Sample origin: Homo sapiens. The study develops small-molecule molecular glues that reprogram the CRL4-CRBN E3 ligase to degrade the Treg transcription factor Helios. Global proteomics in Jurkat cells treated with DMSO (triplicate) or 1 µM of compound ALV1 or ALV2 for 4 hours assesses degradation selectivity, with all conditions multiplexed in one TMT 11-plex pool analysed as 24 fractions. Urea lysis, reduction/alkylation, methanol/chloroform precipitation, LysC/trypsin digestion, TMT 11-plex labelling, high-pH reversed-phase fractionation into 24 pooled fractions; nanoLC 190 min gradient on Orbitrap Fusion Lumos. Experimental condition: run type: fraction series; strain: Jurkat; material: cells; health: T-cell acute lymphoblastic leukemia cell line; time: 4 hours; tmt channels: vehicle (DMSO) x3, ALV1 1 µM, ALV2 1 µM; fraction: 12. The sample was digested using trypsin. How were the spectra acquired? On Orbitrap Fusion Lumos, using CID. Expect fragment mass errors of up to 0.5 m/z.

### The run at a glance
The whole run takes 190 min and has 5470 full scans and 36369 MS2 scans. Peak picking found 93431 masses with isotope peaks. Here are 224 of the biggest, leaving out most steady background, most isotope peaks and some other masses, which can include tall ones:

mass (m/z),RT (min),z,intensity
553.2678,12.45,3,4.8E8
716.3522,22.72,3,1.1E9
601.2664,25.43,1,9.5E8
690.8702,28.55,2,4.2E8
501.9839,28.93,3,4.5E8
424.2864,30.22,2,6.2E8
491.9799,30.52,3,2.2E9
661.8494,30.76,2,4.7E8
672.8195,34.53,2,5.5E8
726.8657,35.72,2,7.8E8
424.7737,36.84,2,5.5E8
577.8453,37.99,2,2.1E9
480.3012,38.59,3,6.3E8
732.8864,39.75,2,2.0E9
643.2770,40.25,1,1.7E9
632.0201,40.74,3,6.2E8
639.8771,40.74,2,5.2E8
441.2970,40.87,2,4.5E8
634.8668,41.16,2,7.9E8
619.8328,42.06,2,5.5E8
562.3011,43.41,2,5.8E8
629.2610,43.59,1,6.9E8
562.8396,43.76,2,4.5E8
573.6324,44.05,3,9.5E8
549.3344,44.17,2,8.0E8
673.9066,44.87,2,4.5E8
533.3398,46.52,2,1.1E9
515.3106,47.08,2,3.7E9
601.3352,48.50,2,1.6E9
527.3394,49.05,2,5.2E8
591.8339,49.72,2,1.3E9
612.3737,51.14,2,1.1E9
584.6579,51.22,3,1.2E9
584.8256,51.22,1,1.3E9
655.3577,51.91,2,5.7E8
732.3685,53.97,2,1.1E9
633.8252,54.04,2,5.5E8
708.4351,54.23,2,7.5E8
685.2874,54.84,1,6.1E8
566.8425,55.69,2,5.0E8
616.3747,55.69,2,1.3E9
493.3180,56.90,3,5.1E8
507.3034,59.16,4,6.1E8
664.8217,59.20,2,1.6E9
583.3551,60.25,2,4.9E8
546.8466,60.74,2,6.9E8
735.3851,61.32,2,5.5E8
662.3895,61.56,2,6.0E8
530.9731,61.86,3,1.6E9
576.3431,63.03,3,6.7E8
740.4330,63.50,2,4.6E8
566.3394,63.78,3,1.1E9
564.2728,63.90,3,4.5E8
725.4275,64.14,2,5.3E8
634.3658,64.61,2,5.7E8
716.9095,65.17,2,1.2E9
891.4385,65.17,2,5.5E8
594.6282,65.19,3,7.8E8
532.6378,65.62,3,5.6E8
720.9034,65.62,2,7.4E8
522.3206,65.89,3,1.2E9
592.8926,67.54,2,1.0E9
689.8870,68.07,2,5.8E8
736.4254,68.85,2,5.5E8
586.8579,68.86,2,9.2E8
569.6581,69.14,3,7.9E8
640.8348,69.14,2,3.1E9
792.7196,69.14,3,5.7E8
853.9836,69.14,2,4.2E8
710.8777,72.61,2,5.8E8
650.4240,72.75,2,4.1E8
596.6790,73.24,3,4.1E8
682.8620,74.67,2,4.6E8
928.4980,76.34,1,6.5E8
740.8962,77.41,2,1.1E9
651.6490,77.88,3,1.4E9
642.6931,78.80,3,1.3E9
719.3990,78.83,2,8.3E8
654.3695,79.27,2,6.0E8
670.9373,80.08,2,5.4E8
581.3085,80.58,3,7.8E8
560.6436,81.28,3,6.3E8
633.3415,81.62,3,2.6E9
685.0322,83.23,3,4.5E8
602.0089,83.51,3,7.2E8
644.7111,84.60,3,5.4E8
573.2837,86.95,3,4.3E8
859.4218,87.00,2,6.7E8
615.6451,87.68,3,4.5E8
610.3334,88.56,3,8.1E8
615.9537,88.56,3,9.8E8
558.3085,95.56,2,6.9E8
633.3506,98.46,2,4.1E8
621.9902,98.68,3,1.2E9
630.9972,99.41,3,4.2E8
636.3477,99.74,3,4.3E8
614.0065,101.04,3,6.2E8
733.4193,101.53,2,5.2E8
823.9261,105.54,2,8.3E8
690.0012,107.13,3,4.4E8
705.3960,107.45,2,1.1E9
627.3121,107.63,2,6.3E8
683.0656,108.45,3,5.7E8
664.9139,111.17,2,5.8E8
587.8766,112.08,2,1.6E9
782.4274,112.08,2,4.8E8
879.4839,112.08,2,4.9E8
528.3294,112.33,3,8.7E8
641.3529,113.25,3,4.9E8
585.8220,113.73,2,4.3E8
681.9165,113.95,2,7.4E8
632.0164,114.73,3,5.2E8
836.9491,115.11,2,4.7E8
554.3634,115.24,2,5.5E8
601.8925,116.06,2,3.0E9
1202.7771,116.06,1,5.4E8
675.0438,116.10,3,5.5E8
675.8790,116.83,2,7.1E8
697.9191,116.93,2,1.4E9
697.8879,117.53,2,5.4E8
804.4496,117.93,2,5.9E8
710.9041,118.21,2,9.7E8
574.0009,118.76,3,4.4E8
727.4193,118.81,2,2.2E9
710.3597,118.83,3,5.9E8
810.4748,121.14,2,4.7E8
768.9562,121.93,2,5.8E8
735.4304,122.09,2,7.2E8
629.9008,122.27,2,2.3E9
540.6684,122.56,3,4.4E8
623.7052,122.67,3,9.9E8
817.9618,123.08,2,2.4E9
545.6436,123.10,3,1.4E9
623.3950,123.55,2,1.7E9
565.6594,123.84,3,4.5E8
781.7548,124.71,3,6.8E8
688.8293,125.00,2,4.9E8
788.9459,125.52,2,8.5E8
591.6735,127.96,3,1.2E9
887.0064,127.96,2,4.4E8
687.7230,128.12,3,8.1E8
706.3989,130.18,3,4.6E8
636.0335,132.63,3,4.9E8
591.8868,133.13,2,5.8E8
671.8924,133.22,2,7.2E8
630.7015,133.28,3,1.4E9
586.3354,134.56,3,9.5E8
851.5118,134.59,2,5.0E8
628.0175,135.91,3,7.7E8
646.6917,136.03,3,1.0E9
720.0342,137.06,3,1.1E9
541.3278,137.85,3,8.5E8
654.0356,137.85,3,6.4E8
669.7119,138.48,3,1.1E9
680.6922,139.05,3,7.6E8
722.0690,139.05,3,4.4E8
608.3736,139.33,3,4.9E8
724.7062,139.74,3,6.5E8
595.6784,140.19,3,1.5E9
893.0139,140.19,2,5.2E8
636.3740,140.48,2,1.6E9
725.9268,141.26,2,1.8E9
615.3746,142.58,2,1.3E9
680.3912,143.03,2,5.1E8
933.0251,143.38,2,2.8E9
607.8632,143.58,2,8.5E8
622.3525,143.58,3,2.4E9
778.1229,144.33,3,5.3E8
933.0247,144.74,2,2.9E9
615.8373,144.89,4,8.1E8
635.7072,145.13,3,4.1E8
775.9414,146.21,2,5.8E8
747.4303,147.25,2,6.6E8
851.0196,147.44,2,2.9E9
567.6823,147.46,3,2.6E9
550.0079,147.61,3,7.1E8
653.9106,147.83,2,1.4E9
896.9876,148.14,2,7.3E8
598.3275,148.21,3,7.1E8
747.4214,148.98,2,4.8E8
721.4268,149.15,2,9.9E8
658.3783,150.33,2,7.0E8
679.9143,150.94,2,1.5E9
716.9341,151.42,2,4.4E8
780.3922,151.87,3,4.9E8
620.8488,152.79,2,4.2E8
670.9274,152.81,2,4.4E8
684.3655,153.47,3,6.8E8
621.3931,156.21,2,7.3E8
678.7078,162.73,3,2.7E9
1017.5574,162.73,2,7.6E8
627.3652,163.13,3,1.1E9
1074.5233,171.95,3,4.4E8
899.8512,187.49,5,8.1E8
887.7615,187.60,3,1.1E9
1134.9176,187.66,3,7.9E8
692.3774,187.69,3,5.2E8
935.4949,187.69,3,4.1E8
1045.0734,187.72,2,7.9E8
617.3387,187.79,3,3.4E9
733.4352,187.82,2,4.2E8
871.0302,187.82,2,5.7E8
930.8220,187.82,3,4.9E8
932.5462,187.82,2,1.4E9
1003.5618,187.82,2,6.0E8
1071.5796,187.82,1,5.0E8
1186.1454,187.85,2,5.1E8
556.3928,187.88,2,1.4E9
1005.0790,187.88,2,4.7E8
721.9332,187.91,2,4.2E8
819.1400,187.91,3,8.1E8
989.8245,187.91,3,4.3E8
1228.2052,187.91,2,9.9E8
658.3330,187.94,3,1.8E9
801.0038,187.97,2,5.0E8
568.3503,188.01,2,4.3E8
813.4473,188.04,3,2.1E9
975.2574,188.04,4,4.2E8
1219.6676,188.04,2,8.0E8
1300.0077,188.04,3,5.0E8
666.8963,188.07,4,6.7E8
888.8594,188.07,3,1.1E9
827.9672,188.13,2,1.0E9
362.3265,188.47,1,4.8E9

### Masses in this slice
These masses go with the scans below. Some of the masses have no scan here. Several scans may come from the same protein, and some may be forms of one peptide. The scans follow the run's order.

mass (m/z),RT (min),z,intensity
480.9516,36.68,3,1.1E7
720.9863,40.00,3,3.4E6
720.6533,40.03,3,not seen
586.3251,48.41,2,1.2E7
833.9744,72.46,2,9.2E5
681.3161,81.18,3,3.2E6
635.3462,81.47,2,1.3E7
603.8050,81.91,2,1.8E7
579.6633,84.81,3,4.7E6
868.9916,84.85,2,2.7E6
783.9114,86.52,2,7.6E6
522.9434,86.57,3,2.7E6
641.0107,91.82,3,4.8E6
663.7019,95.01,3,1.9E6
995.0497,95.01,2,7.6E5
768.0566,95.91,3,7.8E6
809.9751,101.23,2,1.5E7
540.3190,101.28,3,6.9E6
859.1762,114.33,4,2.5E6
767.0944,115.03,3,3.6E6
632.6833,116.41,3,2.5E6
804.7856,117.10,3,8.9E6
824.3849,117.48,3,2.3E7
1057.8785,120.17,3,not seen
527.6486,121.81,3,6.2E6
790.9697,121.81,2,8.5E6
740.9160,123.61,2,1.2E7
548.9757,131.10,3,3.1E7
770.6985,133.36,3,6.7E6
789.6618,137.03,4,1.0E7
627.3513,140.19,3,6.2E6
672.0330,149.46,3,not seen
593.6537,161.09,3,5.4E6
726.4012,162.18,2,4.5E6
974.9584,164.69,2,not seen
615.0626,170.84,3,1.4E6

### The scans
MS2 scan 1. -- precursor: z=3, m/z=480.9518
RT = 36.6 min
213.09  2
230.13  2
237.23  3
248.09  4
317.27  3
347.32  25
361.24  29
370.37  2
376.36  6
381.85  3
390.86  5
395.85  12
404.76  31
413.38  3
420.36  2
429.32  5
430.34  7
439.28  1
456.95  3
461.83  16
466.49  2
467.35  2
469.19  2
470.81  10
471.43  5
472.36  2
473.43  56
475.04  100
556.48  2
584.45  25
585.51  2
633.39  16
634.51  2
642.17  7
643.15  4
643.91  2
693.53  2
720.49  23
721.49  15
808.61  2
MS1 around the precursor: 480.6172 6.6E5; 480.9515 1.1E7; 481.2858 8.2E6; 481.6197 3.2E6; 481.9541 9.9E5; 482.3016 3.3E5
Best candidate: (+229.16)-IQLHSC(+57.02)PK(+229.16)
Posterior probability: 99%
From: DNA-binding protein SATB1 (SATB1, Q01826)
Ions assigned: 376.36 = y_1, 473.43 = y_2, 237.23 = y_2^2+, 633.39 = y_3, 317.27 = y_3^2+, 720.49 = y_4, 429.32 = y_5^2+, 471.43 = b_2, 584.45 = b_3, 808.61 = b_5, 404.76 = b_5^2+, 420.36 = y_5-18^2+, 395.85 = b_5-18^2+, 556.48 = a_3, 475.04 = p-18^3+, 472.36 = b_2 13C, 585.51 = b_3 13C, 634.51 = y_3 13C

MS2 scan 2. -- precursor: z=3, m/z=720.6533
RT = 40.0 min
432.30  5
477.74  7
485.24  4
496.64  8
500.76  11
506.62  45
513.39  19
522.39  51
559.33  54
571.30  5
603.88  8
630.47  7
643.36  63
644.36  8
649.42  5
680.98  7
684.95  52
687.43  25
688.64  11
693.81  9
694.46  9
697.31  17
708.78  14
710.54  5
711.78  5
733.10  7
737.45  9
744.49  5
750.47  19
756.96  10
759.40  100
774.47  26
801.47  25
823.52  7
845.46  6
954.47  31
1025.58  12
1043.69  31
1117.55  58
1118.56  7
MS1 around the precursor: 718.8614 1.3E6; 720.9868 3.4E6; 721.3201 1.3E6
Best candidate: (+229.16)-SC(+57.02)ADC(+57.02)MYPTASGAPEASR
Posterior probability: 90%
From: Protein phosphatase Slingshot homolog 1 (SSH1, Q8WYL5)
Ions assigned: 559.33 = y_5, 630.47 = y_6, 687.43 = y_7, 774.47 = y_8, 845.46 = y_9, 1043.69 = y_11, 522.39 = y_11^2+, 603.88 = y_12^2+, 823.52 = b_5, 954.47 = b_6, 1117.55 = b_7, 693.81 = b_10^2+, 737.45 = b_11^2+, 801.47 = b_13^2+, 1025.58 = y_11-18, 513.39 = y_11-18^2+, 649.42 = b_9-18^2+, 684.95 = b_10-18^2+, 756.96 = b_12-18^2+, 1118.56 = b_7 13C

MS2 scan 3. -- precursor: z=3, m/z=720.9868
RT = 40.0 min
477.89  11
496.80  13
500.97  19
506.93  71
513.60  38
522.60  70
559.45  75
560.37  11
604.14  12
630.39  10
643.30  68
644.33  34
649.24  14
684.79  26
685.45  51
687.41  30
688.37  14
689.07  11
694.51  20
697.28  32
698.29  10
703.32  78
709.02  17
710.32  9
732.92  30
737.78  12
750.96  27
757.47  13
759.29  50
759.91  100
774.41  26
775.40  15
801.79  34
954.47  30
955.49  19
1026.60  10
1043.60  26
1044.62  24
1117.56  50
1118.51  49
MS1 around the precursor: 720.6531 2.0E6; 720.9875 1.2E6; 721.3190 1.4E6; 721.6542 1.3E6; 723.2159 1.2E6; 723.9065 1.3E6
Best candidate: (+229.16)-SC(+57.02)ADC(+57.02)MYPTASGAPEASR at M+1
Posterior probability: 80%
From: Protein phosphatase Slingshot homolog 1 (SSH1, Q8WYL5), if the peptide is right
Ions assigned: 559.45 = y_5, 630.39 = y_6, 687.41 = y_7, 774.41 = y_8, 1043.60 = y_11, 522.60 = y_11^2+, 604.14 = y_12^2+, 954.47 = b_6, 477.89 = b_6^2+, 1117.56 = b_7, 737.78 = b_11^2+, 801.79 = b_13^2+, 1026.60 = y_11-17, 560.37 = y_5 13C, 688.37 = y_7 13C, 775.40 = y_8 13C, 955.49 = b_6 13C

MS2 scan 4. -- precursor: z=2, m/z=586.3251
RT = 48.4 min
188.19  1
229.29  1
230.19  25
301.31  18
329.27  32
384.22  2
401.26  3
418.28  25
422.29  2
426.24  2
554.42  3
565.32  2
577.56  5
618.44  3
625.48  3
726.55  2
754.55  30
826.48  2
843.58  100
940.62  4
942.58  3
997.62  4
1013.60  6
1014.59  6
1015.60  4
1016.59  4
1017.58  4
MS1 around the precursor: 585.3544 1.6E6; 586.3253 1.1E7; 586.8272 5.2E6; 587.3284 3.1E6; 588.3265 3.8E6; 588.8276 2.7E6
Best candidate: (+229.16)-VPQAEWGR
Posterior probability: 99%
From: Cytosolic endo-beta-N-acetylglucosaminidase (ENGASE, Q8NFI3)
Ions assigned: 418.28 = y_3, 618.44 = y_5, 843.58 = y_7, 329.27 = b_1, 554.42 = b_3, 625.48 = b_4, 754.55 = b_5, 940.62 = b_6, 997.62 = b_7, 401.26 = y_3-17, 826.48 = y_7-17, 301.31 = a_1, 726.55 = a_5, 577.56 = p-18^2+

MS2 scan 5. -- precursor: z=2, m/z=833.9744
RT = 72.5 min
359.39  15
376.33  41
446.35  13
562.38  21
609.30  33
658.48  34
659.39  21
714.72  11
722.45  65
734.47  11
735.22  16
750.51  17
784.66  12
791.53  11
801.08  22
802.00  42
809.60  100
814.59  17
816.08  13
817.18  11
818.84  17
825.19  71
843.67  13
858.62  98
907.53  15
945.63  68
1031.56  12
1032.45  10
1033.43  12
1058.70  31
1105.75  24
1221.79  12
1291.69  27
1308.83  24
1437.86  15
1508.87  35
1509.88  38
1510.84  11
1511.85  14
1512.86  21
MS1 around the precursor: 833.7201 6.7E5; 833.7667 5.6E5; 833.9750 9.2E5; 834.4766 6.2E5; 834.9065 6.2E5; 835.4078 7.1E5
Best candidate: (+229.16)-ESYLSPAQSVK(+229.16)
Posterior probability: 99%
From: Lysine-specific demethylase 6B (KDM6B, O15054)
Ions assigned: 376.33 = y_1, 562.38 = y_3, 858.62 = y_6, 945.63 = y_7, 1058.70 = y_8, 1221.79 = y_9, 1308.83 = y_10, 446.35 = b_2, 609.30 = b_3, 722.45 = b_4, 809.60 = b_5, 1105.75 = b_8, 1291.69 = b_10, 791.53 = b_5-18, 359.39 = b_1 or y_1-17, 825.19 = p-18^2+

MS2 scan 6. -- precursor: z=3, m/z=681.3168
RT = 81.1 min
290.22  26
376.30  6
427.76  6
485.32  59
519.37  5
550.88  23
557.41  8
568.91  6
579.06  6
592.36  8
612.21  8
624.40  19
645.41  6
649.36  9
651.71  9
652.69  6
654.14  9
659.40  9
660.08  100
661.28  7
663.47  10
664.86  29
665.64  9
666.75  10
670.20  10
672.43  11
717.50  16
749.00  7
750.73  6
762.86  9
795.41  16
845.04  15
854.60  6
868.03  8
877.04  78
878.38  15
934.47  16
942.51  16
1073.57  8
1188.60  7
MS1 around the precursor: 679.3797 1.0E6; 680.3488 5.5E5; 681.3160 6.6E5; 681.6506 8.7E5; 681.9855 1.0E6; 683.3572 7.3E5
Best candidate: (+229.16)-TLLC(+57.02)HDMM(+15.99)GGYLDDR
Posterior probability: 98%
From: Cytosolic endo-beta-N-acetylglucosaminidase (ENGASE, Q8NFI3)
Ions assigned: 290.22 = y_2, 795.41 = y_7, 942.51 = y_8, 1073.57 = y_9, 1188.60 = y_10, 663.47 = y_11^2+, 557.41 = b_3, 717.50 = b_4, 854.60 = b_5, 427.76 = b_5^2+, 485.32 = b_6^2+, 550.88 = b_7^2+, 624.40 = b_8^2+, 762.86 = b_11^2+, 877.04 = b_13^2+, 934.47 = b_14^2+, 672.43 = b_10-18^2+, 868.03 = b_13-18^2+

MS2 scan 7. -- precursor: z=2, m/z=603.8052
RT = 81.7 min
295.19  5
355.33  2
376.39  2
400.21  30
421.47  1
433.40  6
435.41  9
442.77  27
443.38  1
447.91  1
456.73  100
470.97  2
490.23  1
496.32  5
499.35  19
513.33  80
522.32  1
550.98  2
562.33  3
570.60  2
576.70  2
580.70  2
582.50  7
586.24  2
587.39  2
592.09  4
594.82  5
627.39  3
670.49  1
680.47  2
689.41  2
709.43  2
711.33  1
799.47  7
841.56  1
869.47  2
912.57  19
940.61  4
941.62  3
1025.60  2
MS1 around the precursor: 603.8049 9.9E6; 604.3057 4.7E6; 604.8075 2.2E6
Best candidate: (+229.16)-EHMGDILY
Posterior probability: 98%
From: V-type proton ATPase catalytic subunit A (ATP6V1A, P38606)
Ions assigned: 295.19 = y_2, 496.32 = b_2, 627.39 = b_3, 799.47 = b_5, 400.21 = b_5^2+, 912.57 = b_6, 456.73 = b_6^2+, 1025.60 = b_7, 513.33 = b_7^2+, 562.33 = y_5-18, 594.82 = p-18^2+

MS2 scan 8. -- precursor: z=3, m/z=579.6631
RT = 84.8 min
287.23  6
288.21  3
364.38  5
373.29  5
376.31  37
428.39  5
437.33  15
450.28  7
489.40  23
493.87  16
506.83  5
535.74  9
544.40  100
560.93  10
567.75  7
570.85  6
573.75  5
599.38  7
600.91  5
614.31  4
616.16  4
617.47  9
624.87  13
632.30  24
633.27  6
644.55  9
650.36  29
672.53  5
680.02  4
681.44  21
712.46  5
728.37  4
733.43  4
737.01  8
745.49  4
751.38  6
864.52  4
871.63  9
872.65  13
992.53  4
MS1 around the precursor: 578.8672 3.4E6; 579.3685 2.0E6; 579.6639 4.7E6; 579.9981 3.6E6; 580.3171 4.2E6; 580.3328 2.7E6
Best candidate: TYNASITLQQQLK(+229.16)
Posterior probability: 99%
From: DNA topoisomerase 1 (TOP1, P11387)
Ions assigned: 376.31 = y_1, 489.40 = y_2, 617.47 = y_3, 745.49 = y_4, 373.29 = y_4^2+, 437.33 = y_5^2+, 493.87 = y_6^2+, 544.40 = y_7^2+, 600.91 = y_8^2+, 644.55 = y_9^2+, 680.02 = y_10^2+, 737.01 = y_11^2+, 450.28 = b_4, 650.36 = b_6, 751.38 = b_7, 864.52 = b_8, 992.53 = b_9, 560.93 = b_10^2+, 624.87 = b_11^2+, 681.44 = b_12^2+, 599.38 = y_3-18, 632.30 = b_6-18, 733.43 = b_7-18, 672.53 = b_12-18^2+, 633.27 = b_6-18 13C

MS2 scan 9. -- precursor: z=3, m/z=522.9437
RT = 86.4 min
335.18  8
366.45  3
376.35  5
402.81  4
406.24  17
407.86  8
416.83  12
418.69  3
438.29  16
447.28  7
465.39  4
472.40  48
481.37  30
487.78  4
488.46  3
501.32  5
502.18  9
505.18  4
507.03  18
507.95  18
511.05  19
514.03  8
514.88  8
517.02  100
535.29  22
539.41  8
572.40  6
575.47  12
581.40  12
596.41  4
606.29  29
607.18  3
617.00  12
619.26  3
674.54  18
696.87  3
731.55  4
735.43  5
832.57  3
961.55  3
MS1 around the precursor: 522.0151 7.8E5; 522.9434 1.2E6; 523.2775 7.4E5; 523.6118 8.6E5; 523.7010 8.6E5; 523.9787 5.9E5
Best candidate: (+229.16)-VFVVGTEAEAC(+57.02)R
Posterior probability: 99%
From: Splicing factor, arginine/serine-rich 19 (SCAF1, Q9H7N4)
Ions assigned: 335.18 = y_2, 406.24 = y_3, 535.29 = y_4, 606.29 = y_5, 735.43 = y_6, 418.69 = y_7^2+, 447.28 = y_8^2+, 575.47 = b_3, 674.54 = b_4, 731.55 = b_5, 832.57 = b_6, 416.83 = b_6^2+, 961.55 = b_7, 481.37 = b_7^2+, 581.40 = b_9^2+, 617.00 = b_10^2+, 696.87 = b_11^2+, 438.29 = y_8-18^2+, 487.78 = y_9-18^2+, 407.86 = b_6-18^2+, 472.40 = b_7-18^2+, 507.95 = b_8-18^2+, 572.40 = b_9-18^2+, 607.18 = y_5 13C

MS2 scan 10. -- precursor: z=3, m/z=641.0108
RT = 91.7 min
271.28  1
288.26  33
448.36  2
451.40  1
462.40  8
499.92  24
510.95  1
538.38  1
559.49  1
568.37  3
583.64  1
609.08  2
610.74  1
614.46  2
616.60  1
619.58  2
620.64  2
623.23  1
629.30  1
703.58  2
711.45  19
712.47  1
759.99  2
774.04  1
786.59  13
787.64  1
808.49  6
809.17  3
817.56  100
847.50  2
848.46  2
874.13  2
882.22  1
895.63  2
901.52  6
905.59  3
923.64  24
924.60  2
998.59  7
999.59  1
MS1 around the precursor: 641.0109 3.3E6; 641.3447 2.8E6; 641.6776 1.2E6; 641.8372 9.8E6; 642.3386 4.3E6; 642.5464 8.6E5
Best candidate: (+229.16)-LLNTDHPPC(+57.02)QLDIR
Posterior probability: 99%
From: Protein associated with UVRAG as autophagy enhancer (RUBCNL, Q9H714)
Ions assigned: 288.26 = y_2, 901.52 = y_7, 998.59 = y_8, 499.92 = y_8^2+, 568.37 = y_9^2+, 786.59 = b_5, 923.64 = b_6, 462.40 = b_6^2+, 817.56 = b_12^2+, 905.59 = b_6-18, 808.49 = b_12-18^2+, 787.64 = b_5 13C, 924.60 = b_6 13C, 999.59 = y_8 13C

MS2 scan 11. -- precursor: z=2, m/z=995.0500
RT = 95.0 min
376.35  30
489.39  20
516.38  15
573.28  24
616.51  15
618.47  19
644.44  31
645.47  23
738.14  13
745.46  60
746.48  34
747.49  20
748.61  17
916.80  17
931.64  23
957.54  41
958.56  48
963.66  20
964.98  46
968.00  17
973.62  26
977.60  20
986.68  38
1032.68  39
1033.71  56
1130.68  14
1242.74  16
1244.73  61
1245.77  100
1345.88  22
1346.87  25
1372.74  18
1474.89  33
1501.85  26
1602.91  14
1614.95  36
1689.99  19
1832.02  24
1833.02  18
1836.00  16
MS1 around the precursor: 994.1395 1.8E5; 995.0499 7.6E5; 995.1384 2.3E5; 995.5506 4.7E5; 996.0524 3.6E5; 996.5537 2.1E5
Best candidate: (+229.16)-ASGAGATPDTAIEEIK(+229.16)
Posterior probability: 99%
From: Cytosolic Fe-S cluster assembly factor NUBP1 (NUBP1, P53384)
Ions assigned: 376.35 = y_1, 489.39 = y_2, 618.47 = y_3, 747.49 = y_4, 931.64 = y_6, 1032.68 = y_7, 1244.73 = y_9, 1345.88 = y_10, 516.38 = b_4, 573.28 = b_5, 644.44 = b_6, 745.46 = b_7, 957.54 = b_9, 1242.74 = b_12, 1130.68 = y_8-17, 616.51 = a_6, 746.48 = b_7 13C

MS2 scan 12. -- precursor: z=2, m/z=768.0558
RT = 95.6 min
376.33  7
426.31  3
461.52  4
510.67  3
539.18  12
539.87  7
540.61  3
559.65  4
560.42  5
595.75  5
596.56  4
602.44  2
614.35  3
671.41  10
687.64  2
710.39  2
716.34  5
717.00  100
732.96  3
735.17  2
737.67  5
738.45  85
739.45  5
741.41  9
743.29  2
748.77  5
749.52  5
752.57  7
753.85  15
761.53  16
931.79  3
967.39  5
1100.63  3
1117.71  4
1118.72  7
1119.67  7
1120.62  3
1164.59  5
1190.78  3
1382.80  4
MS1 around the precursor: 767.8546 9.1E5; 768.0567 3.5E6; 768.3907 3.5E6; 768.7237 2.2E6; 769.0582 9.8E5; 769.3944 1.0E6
Best candidate: none found

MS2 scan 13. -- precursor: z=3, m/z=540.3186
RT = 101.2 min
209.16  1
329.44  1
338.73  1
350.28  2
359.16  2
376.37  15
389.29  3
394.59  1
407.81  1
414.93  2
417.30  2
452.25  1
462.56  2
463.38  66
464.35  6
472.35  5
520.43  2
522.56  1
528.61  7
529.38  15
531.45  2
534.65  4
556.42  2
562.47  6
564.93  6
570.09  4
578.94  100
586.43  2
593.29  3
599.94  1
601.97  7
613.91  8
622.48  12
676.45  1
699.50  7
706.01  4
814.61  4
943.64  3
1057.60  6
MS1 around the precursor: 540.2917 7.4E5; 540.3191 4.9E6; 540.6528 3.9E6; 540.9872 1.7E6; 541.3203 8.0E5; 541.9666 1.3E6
Best candidate: (+229.16)-VSLGLDENVSK(+229.16)
Posterior probability: 99%
From: 3-hydroxy-3-methylglutaryl-coenzyme A reductase (HMGCR, P04035)
Ions assigned: 376.37 = y_1, 463.38 = y_2, 562.47 = y_3, 676.45 = y_4, 529.38 = b_3, 586.43 = b_4, 699.50 = b_5, 814.61 = b_6, 943.64 = b_7, 472.35 = b_7^2+, 1057.60 = b_8, 578.94 = b_9^2+, 622.48 = b_10^2+, 520.43 = b_8-18^2+, 570.09 = b_9-18^2+, 464.35 = y_2 13C

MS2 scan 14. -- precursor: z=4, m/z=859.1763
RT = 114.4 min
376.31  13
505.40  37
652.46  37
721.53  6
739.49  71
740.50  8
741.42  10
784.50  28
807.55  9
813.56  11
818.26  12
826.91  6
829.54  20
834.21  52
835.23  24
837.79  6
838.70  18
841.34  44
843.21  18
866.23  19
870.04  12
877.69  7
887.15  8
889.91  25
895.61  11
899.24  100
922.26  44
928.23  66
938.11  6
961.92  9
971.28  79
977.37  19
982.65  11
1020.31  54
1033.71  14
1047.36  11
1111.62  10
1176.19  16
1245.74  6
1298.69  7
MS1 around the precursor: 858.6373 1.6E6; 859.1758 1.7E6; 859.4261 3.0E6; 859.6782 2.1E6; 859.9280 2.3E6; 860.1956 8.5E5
Best candidate: (+229.16)-DEHNYTLSIHELGPQEEESTGVSFEK(+229.16)
Posterior probability: 99%
From: Apoptosis-resistant E3 ubiquitin protein ligase 1 (AREL1, O15033)
Ions assigned: 376.31 = y_1, 505.40 = y_2, 652.46 = y_3, 739.49 = y_4, 838.70 = y_5, 895.61 = y_6, 870.04 = b_13^2+, 982.65 = b_15^2+, 1047.36 = b_16^2+, 1111.62 = b_17^2+, 741.42 = b_17^3+, 1176.19 = b_18^2+, 784.50 = b_18^3+, 813.56 = b_19^3+, 1298.69 = b_21^2+, 866.23 = b_21^3+, 899.24 = b_22^3+, 928.23 = b_23^3+, 977.37 = b_24^3+, 1020.31 = b_25^3+, 721.53 = y_4-18, 841.34 = b_12^2+ or b_20-18^3+, 740.50 = y_4 13C

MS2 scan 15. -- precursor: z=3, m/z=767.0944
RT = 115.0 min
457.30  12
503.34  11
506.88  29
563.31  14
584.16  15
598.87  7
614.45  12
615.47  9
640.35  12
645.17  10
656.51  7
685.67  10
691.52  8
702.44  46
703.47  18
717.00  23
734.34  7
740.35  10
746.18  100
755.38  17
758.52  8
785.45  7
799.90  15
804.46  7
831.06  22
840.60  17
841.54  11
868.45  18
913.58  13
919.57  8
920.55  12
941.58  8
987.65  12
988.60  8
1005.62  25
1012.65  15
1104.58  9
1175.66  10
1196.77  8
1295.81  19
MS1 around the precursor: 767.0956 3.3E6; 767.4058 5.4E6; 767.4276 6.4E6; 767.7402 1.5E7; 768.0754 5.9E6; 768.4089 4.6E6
Best candidate: (+229.16)-AIQQAVGSSLQGDLPNDK(+229.16)
Posterior probability: 60%
From: Splicing factor, arginine/serine-rich 19 (SCAF1, Q9H7N4), if the peptide is right
Ions assigned: 702.44 = y_4, 987.65 = y_7, 840.60 = b_6, 685.67 = b_12^2+, 799.90 = b_14^2+, 913.58 = y_6-17, 584.16 = b_10-18^2+, 703.47 = y_4 13C, 841.54 = b_6 13C, 988.60 = y_7 13C

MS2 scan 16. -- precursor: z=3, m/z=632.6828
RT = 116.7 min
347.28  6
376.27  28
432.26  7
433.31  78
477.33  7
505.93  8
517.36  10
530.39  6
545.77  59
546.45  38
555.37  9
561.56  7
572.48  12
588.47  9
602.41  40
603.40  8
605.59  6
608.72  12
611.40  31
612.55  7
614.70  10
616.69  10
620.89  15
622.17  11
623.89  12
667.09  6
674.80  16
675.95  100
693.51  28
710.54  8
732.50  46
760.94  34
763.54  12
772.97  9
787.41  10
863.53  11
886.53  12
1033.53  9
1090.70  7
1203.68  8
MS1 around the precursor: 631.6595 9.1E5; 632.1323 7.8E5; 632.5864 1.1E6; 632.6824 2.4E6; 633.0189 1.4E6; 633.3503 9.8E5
Best candidate: (+229.16)-SGGNLEVM(+15.99)GLM(+15.99)LGK(+229.16)
Posterior probability: 99%
From: COP9 signalosome complex subunit 5 (COPS5, Q92905)
Ions assigned: 376.27 = y_1, 433.31 = y_2, 546.45 = y_3, 693.51 = y_4, 347.28 = y_4^2+, 863.53 = y_6, 432.26 = y_6^2+, 505.93 = y_7^2+, 555.37 = y_8^2+, 787.41 = b_6, 886.53 = b_7, 1033.53 = b_8, 1090.70 = b_9, 545.77 = b_9^2+, 1203.68 = b_10, 602.41 = b_10^2+, 675.95 = b_11^2+, 732.50 = b_12^2+, 760.94 = b_13^2+, 667.09 = b_11-18^2+, 517.36 = b_8^2+ or a_4

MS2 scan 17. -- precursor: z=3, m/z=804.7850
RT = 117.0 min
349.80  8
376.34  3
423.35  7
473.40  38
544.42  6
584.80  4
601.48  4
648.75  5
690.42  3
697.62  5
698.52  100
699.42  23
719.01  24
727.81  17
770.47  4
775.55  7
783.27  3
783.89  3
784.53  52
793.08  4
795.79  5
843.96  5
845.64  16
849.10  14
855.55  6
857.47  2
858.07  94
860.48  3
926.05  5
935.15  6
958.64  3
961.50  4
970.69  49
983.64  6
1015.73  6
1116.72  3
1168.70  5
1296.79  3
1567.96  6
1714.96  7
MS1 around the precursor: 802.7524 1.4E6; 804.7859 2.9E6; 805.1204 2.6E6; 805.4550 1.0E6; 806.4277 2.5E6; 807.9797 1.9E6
Best candidate: (+229.16)-LQQGAGAGAGGAQTGLFPGAPK(+229.16)
Posterior probability: 99%
From: Zinc finger protein ZFPM1 (ZFPM1, Q8IX07)
Ions assigned: 376.34 = y_1, 473.40 = y_2, 544.42 = y_3, 601.48 = y_4, 698.52 = y_5, 349.80 = y_5^2+, 845.64 = y_6, 423.35 = y_6^2+, 958.64 = y_7, 1015.73 = y_8, 1116.72 = y_9, 855.55 = b_7, 983.64 = b_9, 1168.70 = b_12, 584.80 = b_12^2+, 1296.79 = b_13, 727.81 = b_15^2+, 1567.96 = b_16, 1714.96 = b_17, 858.07 = b_17^2+, 935.15 = b_19^2+, 970.69 = b_20^2+, 770.47 = y_15-18^2+, 690.42 = b_14-18^2+, 719.01 = b_15-18^2+, 775.55 = b_16-18^2+, 849.10 = b_17-18^2+, 926.05 = b_19-18^2+, 961.50 = b_20-18^2+, 784.53 = b_6 or b_16^2+

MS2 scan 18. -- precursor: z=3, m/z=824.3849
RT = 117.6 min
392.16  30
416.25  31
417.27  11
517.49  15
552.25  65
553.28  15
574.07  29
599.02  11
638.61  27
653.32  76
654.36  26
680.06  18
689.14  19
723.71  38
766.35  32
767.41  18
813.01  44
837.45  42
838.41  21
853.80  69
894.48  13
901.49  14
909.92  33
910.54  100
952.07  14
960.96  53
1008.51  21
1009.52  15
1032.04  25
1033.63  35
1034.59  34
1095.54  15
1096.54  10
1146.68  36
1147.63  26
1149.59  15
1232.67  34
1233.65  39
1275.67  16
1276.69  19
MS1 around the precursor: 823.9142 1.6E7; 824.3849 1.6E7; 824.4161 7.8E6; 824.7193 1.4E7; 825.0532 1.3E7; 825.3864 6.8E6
Best candidate: (+229.16)-TEDDFPVIETSNQLTC(+57.02)GC(+57.02)R
Posterior probability: 99%
From: E3 SUMO-protein ligase ZNF451 (ZNF451, Q9Y4E5)
Ions assigned: 392.16 = y_3, 552.25 = y_4, 653.32 = y_5, 766.35 = y_6, 894.48 = y_7, 1008.51 = y_8, 1095.54 = y_9, 599.02 = y_10^2+, 837.45 = b_5, 1033.63 = b_7, 517.49 = b_7^2+, 1146.68 = b_8, 574.07 = b_8^2+, 1275.67 = b_9, 638.61 = b_9^2+, 689.14 = b_10^2+, 853.80 = b_13^2+, 909.92 = b_14^2+, 960.96 = b_15^2+, 680.06 = b_10-18^2+, 723.71 = b_11-18^2+, 553.28 = y_4 13C, 654.36 = y_5 13C, 767.41 = y_6 13C, 838.41 = b_5 13C, 1009.52 = y_8 13C, 1096.54 = y_9 13C, 1147.63 = b_8 13C

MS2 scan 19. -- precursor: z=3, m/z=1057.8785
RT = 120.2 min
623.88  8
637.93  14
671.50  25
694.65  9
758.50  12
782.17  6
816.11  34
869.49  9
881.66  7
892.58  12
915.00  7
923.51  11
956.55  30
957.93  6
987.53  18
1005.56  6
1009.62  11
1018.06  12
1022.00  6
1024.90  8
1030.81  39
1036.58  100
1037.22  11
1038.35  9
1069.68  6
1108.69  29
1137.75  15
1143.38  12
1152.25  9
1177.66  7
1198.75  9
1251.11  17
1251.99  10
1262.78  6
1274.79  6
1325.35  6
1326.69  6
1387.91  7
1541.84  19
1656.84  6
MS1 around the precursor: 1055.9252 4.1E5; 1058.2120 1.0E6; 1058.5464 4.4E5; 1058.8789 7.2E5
Best candidate: (+229.16)-AQLEPLQQHLQDSQQEISSMQM(+15.99)K(+229.16)
Posterior probability: 65%
Runners-up: (+229.16)-AQLEPLQQHLQDSQQEISSM(+15.99)QMK(+229.16) (30%)
The doubt is over which residue is modified.
From: Epidermal growth factor receptor substrate 15 (EPS15, P42566)
Ions assigned (best match): 869.49 = y_5, 956.55 = y_6, 1069.68 = y_7, 1198.75 = y_8, 1326.69 = y_9, 1541.84 = y_11, 1656.84 = y_12, 1018.06 = y_15^2+, 1251.11 = y_19^2+, 957.93 = y_22^3+, 671.50 = b_4, 881.66 = b_6, 1009.62 = b_7, 1137.75 = b_8, 1274.79 = b_9, 637.93 = b_9^2+, 1387.91 = b_10, 694.65 = b_10^2+, 758.50 = b_11^2+, 816.11 = b_12^2+, 923.51 = b_14^2+, 987.53 = b_15^2+, 1108.69 = b_17^2+, 1152.25 = b_18^2+, 1325.35 = b_21^2+, 1143.38 = b_18-18^2+

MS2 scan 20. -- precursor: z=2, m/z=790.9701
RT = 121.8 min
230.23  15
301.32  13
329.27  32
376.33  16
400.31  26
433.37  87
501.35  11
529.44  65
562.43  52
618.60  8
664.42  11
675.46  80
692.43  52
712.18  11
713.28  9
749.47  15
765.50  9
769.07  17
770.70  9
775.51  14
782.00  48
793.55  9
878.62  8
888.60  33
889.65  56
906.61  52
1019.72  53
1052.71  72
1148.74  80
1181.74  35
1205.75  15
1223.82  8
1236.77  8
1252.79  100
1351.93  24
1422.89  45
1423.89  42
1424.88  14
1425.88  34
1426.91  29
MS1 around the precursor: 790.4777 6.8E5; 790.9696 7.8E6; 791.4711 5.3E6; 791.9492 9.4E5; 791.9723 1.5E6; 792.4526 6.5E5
Best candidate: (+229.16)-VAEYTILEGK(+229.16)
Posterior probability: 99%
From: Centrosomal protein of 120 kDa (CEP120, Q8N960)
Ions assigned: 376.33 = y_1, 433.37 = y_2, 562.43 = y_3, 675.46 = y_4, 889.65 = y_6, 1052.71 = y_7, 1181.74 = y_8, 1252.79 = y_9, 329.27 = b_1, 400.31 = b_2, 529.44 = b_3, 692.43 = b_4, 793.55 = b_5, 906.61 = b_6, 1019.72 = b_7, 1148.74 = b_8, 1205.75 = b_9, 775.51 = b_5-18, 888.60 = b_6-18, 301.32 = a_1, 501.35 = a_3, 664.42 = a_4, 765.50 = a_5, 878.62 = a_6, 782.00 = p-18^2+

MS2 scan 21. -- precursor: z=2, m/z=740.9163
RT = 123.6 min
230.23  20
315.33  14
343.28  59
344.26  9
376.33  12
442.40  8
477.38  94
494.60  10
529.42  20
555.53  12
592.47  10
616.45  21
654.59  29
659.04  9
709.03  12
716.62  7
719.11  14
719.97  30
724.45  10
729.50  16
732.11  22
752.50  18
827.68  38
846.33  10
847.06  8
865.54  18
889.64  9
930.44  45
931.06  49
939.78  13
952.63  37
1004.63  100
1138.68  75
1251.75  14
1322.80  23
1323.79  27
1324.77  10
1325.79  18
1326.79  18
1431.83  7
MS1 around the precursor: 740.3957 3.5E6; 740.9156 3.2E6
Best candidate: (+229.16)-IWSLC(+57.02)DTK(+229.16)
Posterior probability: 99%
From: Epidermal growth factor receptor substrate 15 (EPS15, P42566)
Ions assigned: 376.33 = y_1, 477.38 = y_2, 592.47 = y_3, 752.50 = y_4, 865.54 = y_5, 952.63 = y_6, 1138.68 = y_7, 343.28 = b_1, 529.42 = b_2, 616.45 = b_3, 729.50 = b_4, 889.64 = b_5, 1004.63 = b_6, 315.33 = a_1, 732.11 = p-18^2+

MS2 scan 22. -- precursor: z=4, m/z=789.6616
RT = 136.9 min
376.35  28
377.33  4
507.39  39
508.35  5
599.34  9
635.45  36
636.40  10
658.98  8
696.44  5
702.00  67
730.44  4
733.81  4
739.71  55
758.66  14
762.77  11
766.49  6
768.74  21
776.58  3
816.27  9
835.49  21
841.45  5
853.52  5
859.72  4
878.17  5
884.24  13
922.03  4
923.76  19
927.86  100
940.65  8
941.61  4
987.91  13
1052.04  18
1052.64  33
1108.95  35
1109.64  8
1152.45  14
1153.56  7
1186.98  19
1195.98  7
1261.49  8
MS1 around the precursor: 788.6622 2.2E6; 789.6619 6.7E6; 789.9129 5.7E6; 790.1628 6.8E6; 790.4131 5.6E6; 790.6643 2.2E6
Best candidate: (+229.16)-AQLEPLQQHLQDSQQEISSMQMK(+229.16)
Posterior probability: 99%
From: Epidermal growth factor receptor substrate 15 (EPS15, P42566)
Ions assigned: 376.35 = y_1, 507.39 = y_2, 635.45 = y_3, 766.49 = y_4, 853.52 = y_5, 940.65 = y_6, 758.66 = b_11^2+, 816.27 = b_12^2+, 859.72 = b_13^2+, 923.76 = b_14^2+, 987.91 = b_15^2+, 1052.04 = b_16^2+, 1108.95 = b_17^2+, 1152.45 = b_18^2+, 1261.49 = b_20^2+, 835.49 = y_5-18, 1109.64 = a_8, 1186.98 = b_19-18^2+ or b_19-17^2+, 377.33 = y_1 13C, 508.35 = y_2 13C, 636.40 = y_3 13C

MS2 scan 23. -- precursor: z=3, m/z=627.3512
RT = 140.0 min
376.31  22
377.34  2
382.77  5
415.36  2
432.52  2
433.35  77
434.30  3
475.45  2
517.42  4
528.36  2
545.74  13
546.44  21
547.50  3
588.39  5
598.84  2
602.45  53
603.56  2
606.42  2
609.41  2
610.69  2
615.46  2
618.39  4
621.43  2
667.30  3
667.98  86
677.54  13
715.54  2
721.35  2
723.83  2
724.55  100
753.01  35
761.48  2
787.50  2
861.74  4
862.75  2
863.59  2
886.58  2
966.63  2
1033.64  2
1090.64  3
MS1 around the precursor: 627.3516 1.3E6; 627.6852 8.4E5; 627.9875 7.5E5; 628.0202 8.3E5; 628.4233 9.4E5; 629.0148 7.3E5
Relative to scan 16, the neutral mass is about 15.99 Da lighter. Shared peaks include scan 16's b_7, b_8, b_9, b_9^2+, b_10^2+, y_1, y_2 and y_3. Moved by the same mass, divided by the ion's charge: that scan's b_11^2+ to 667.98, b_12^2+ to 724.55, b_13^2+ to 753.01, y_4 to 677.54.
Best candidate: (+229.16)-SGGNLEVM(+15.99)GLMLGK(+229.16)
Posterior probability: 99%
From: COP9 signalosome complex subunit 5 (COPS5, Q92905)
Ions assigned: 376.31 = y_1, 433.35 = y_2, 546.44 = y_3, 677.54 = y_4, 787.50 = b_6, 886.58 = b_7, 1033.64 = b_8, 1090.64 = b_9, 545.74 = b_9^2+, 602.45 = b_10^2+, 667.98 = b_11^2+, 724.55 = b_12^2+, 753.01 = b_13^2+, 415.36 = y_2-18, 621.43 = p-18^3+, 377.34 = y_1 13C, 434.30 = y_2 13C

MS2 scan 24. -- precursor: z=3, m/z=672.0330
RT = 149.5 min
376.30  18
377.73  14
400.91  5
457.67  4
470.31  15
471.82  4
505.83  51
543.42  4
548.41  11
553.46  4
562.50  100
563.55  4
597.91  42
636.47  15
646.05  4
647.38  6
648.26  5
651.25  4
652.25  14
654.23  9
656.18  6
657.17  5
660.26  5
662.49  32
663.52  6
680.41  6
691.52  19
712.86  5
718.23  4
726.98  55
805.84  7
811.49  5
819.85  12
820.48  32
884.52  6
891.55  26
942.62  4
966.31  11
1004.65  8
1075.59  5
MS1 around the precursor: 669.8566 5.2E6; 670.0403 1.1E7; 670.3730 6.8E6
Best candidate: (+229.16)-ELAHMQALAEEWK(+229.16)
Posterior probability: 99%
From: Centrosomal protein of 120 kDa (CEP120, Q8N960)
Ions assigned: 376.30 = y_1, 691.52 = y_3, 820.48 = y_4, 891.55 = y_5, 1004.65 = y_6, 1075.59 = y_7, 543.42 = b_3, 680.41 = b_4, 811.49 = b_5, 470.31 = b_6^2+, 505.83 = b_7^2+, 597.91 = b_9^2+, 662.49 = b_10^2+, 726.98 = b_11^2+, 553.46 = b_8-18^2+, 562.50 = y_2 or b_8^2+

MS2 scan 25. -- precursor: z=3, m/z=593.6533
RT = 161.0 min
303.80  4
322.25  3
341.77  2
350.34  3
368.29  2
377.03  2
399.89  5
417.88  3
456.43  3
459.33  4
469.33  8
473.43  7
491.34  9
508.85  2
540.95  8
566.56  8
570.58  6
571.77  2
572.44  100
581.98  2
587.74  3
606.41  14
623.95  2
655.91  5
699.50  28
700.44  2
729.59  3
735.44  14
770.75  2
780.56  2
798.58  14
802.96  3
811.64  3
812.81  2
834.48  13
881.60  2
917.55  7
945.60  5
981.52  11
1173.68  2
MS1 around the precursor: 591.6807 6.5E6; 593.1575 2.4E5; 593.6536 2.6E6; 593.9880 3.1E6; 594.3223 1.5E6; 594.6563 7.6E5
Best candidate: (+229.16)-LLNEVM(+15.99)VEHFFR
Posterior probability: 99%
From: E3 ubiquitin-protein transferase RMND5A (RMND5A, Q9H871)
Ions assigned: 322.25 = y_2, 469.33 = y_3, 606.41 = y_4, 303.80 = y_4^2+, 735.44 = y_5, 368.29 = y_5^2+, 834.48 = y_6, 417.88 = y_6^2+, 981.52 = y_7, 491.34 = y_7^2+, 540.95 = y_8^2+, 456.43 = b_2, 570.58 = b_3, 699.50 = b_4, 798.58 = b_5, 945.60 = b_6, 473.43 = b_6^2+, 1173.68 = b_8, 655.91 = b_9^2+, 729.59 = b_10^2+, 802.96 = b_11^2+, 780.56 = b_5-18, 571.77 = b_3 13C, 700.44 = b_4 13C

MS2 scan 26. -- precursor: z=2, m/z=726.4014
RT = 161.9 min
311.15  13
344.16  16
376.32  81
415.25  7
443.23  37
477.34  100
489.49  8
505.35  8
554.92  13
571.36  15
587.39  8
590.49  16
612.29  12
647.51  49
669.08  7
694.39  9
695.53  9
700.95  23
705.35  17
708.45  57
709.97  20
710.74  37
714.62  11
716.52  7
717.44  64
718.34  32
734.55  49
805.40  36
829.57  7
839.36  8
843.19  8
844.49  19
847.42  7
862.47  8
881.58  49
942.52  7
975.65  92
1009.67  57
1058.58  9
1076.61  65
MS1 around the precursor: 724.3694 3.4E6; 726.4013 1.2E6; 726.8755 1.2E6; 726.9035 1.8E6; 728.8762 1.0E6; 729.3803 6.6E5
Best candidate: (+229.16)-DMNQSSLAK(+229.16)
Posterior probability: 95%
From: DNA-binding protein SATB1 (SATB1, Q01826)
Ions assigned: 376.32 = y_1, 647.51 = y_4, 734.55 = y_5, 862.47 = y_6, 590.49 = b_3, 805.40 = b_5, 1076.61 = b_8, 716.52 = y_5-18, 844.49 = y_6-18, 1058.58 = b_8-18, 717.44 = p-18^2+

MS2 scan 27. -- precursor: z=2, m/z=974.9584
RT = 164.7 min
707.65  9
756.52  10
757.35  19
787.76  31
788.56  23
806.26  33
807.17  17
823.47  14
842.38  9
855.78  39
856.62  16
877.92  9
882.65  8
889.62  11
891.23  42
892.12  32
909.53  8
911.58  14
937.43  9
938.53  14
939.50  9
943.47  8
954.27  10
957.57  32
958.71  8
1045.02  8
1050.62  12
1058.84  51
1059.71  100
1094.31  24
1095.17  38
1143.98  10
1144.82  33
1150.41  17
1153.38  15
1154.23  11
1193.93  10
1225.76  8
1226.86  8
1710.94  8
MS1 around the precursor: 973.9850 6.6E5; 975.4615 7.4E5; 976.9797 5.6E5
Best candidate: unassigned

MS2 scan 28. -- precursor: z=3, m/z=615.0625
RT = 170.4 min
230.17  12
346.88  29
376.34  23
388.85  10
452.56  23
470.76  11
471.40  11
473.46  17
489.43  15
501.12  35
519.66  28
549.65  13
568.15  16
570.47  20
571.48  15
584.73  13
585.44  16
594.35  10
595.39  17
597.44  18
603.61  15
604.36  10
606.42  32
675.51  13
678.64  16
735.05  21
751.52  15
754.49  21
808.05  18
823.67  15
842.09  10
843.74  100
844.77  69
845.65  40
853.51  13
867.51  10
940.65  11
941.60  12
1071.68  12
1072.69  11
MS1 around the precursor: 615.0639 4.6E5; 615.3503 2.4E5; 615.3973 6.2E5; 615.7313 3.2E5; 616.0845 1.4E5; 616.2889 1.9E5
Best candidate: (+229.16)-LLRPPPPPAWLK(+229.16)
Posterior probability: 99%
From: Lysine-specific demethylase 6B (KDM6B, O15054)
Ions assigned: 376.34 = y_1, 489.43 = y_2, 675.51 = y_3, 843.74 = y_5, 940.65 = y_6, 470.76 = y_6^2+, 519.66 = y_7^2+, 568.15 = y_8^2+, 452.56 = b_6^2+, 501.12 = b_7^2+, 549.65 = b_8^2+, 595.39 = b_3-17, 844.77 = y_5 13C

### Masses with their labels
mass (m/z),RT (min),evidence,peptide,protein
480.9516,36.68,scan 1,(+229.16)-IQLHSC(+57.02)PK(+229.16),SATB1
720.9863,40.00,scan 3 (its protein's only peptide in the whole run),(+229.16)-SC(+57.02)ADC(+57.02)MYPTASGAPEASR at M+1 (uncertain),"SSH1, if the peptide is right (rests on one peptide)"
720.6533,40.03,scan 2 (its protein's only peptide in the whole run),(+229.16)-SC(+57.02)ADC(+57.02)MYPTASGAPEASR,SSH1 (rests on one peptide)
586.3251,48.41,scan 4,(+229.16)-VPQAEWGR,ENGASE
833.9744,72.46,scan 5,(+229.16)-ESYLSPAQSVK(+229.16),KDM6B
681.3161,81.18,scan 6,(+229.16)-TLLC(+57.02)HDMM(+15.99)GGYLDDR,ENGASE
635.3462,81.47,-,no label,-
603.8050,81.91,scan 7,(+229.16)-EHMGDILY,ATP6V1A
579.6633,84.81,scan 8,TYNASITLQQQLK(+229.16),TOP1
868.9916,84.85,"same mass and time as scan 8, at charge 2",TYNASITLQQQLK(+229.16),TOP1
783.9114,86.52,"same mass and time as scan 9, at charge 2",(+229.16)-VFVVGTEAEAC(+57.02)R,SCAF1
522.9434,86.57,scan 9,(+229.16)-VFVVGTEAEAC(+57.02)R,SCAF1
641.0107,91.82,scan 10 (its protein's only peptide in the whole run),(+229.16)-LLNTDHPPC(+57.02)QLDIR,RUBCNL (rests on one peptide)
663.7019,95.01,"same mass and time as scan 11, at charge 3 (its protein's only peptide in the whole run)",(+229.16)-ASGAGATPDTAIEEIK(+229.16),NUBP1 (rests on one peptide)
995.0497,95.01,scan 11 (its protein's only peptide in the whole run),(+229.16)-ASGAGATPDTAIEEIK(+229.16),NUBP1 (rests on one peptide)
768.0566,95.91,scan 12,no label,-
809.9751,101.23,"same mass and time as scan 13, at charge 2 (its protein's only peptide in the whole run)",(+229.16)-VSLGLDENVSK(+229.16),HMGCR (rests on one peptide)
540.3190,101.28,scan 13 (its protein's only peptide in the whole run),(+229.16)-VSLGLDENVSK(+229.16),HMGCR (rests on one peptide)
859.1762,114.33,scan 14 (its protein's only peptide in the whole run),(+229.16)-DEHNYTLSIHELGPQEEESTGVSFEK(+229.16),AREL1 (rests on one peptide)
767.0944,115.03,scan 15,(+229.16)-AIQQAVGSSLQGDLPNDK(+229.16) (uncertain),"SCAF1, if the peptide is right"
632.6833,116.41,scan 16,(+229.16)-SGGNLEVM(+15.99)GLM(+15.99)LGK(+229.16),COPS5
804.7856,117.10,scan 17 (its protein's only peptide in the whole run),(+229.16)-LQQGAGAGAGGAQTGLFPGAPK(+229.16),ZFPM1 (rests on one peptide)
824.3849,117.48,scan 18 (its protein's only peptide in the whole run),(+229.16)-TEDDFPVIETSNQLTC(+57.02)GC(+57.02)R,ZNF451 (rests on one peptide)
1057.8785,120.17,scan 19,(+229.16)-AQLEPLQQHLQDSQQEISSMQM(+15.99)K(+229.16) (site uncertain),EPS15
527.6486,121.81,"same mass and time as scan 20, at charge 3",(+229.16)-VAEYTILEGK(+229.16),CEP120
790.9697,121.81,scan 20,(+229.16)-VAEYTILEGK(+229.16),CEP120
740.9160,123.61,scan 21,(+229.16)-IWSLC(+57.02)DTK(+229.16),EPS15
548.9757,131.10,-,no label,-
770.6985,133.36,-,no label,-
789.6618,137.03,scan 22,(+229.16)-AQLEPLQQHLQDSQQEISSMQMK(+229.16),EPS15
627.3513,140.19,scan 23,(+229.16)-SGGNLEVM(+15.99)GLMLGK(+229.16),COPS5
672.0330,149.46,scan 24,(+229.16)-ELAHMQALAEEWK(+229.16),CEP120
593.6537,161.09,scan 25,(+229.16)-LLNEVM(+15.99)VEHFFR,RMND5A
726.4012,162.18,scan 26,(+229.16)-DMNQSSLAK(+229.16),SATB1
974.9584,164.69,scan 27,no label,-
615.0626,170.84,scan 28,(+229.16)-LLRPPPPPAWLK(+229.16),KDM6B

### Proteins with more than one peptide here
- Scans 1 and 26: 2 peptides of DNA-binding protein SATB1 (SATB1, Q01826). These scans cover residues 168-175 and 199-207 of its 763 residues.
- Scans 4 and 6: 2 peptides of Cytosolic endo-beta-N-acetylglucosaminidase (ENGASE, Q8NFI3). These scans cover residues 125-139 and 727-734 of its 743 residues.
- Scans 5 and 28: 2 peptides of Lysine-specific demethylase 6B (KDM6B, O15054). These scans cover residues 476-487 and 1157-1167 of its 1643 residues.
- Scans 19, 21 and 22: 2 peptides of Epidermal growth factor receptor substrate 15 (EPS15, P42566). These scans cover residues 265-272 and 473-495 of its 896 residues.
- Scans 20 and 24: 2 peptides of Centrosomal protein of 120 kDa (CEP120, Q8N960). These scans cover residues 676-688 and 702-711 of its 986 residues.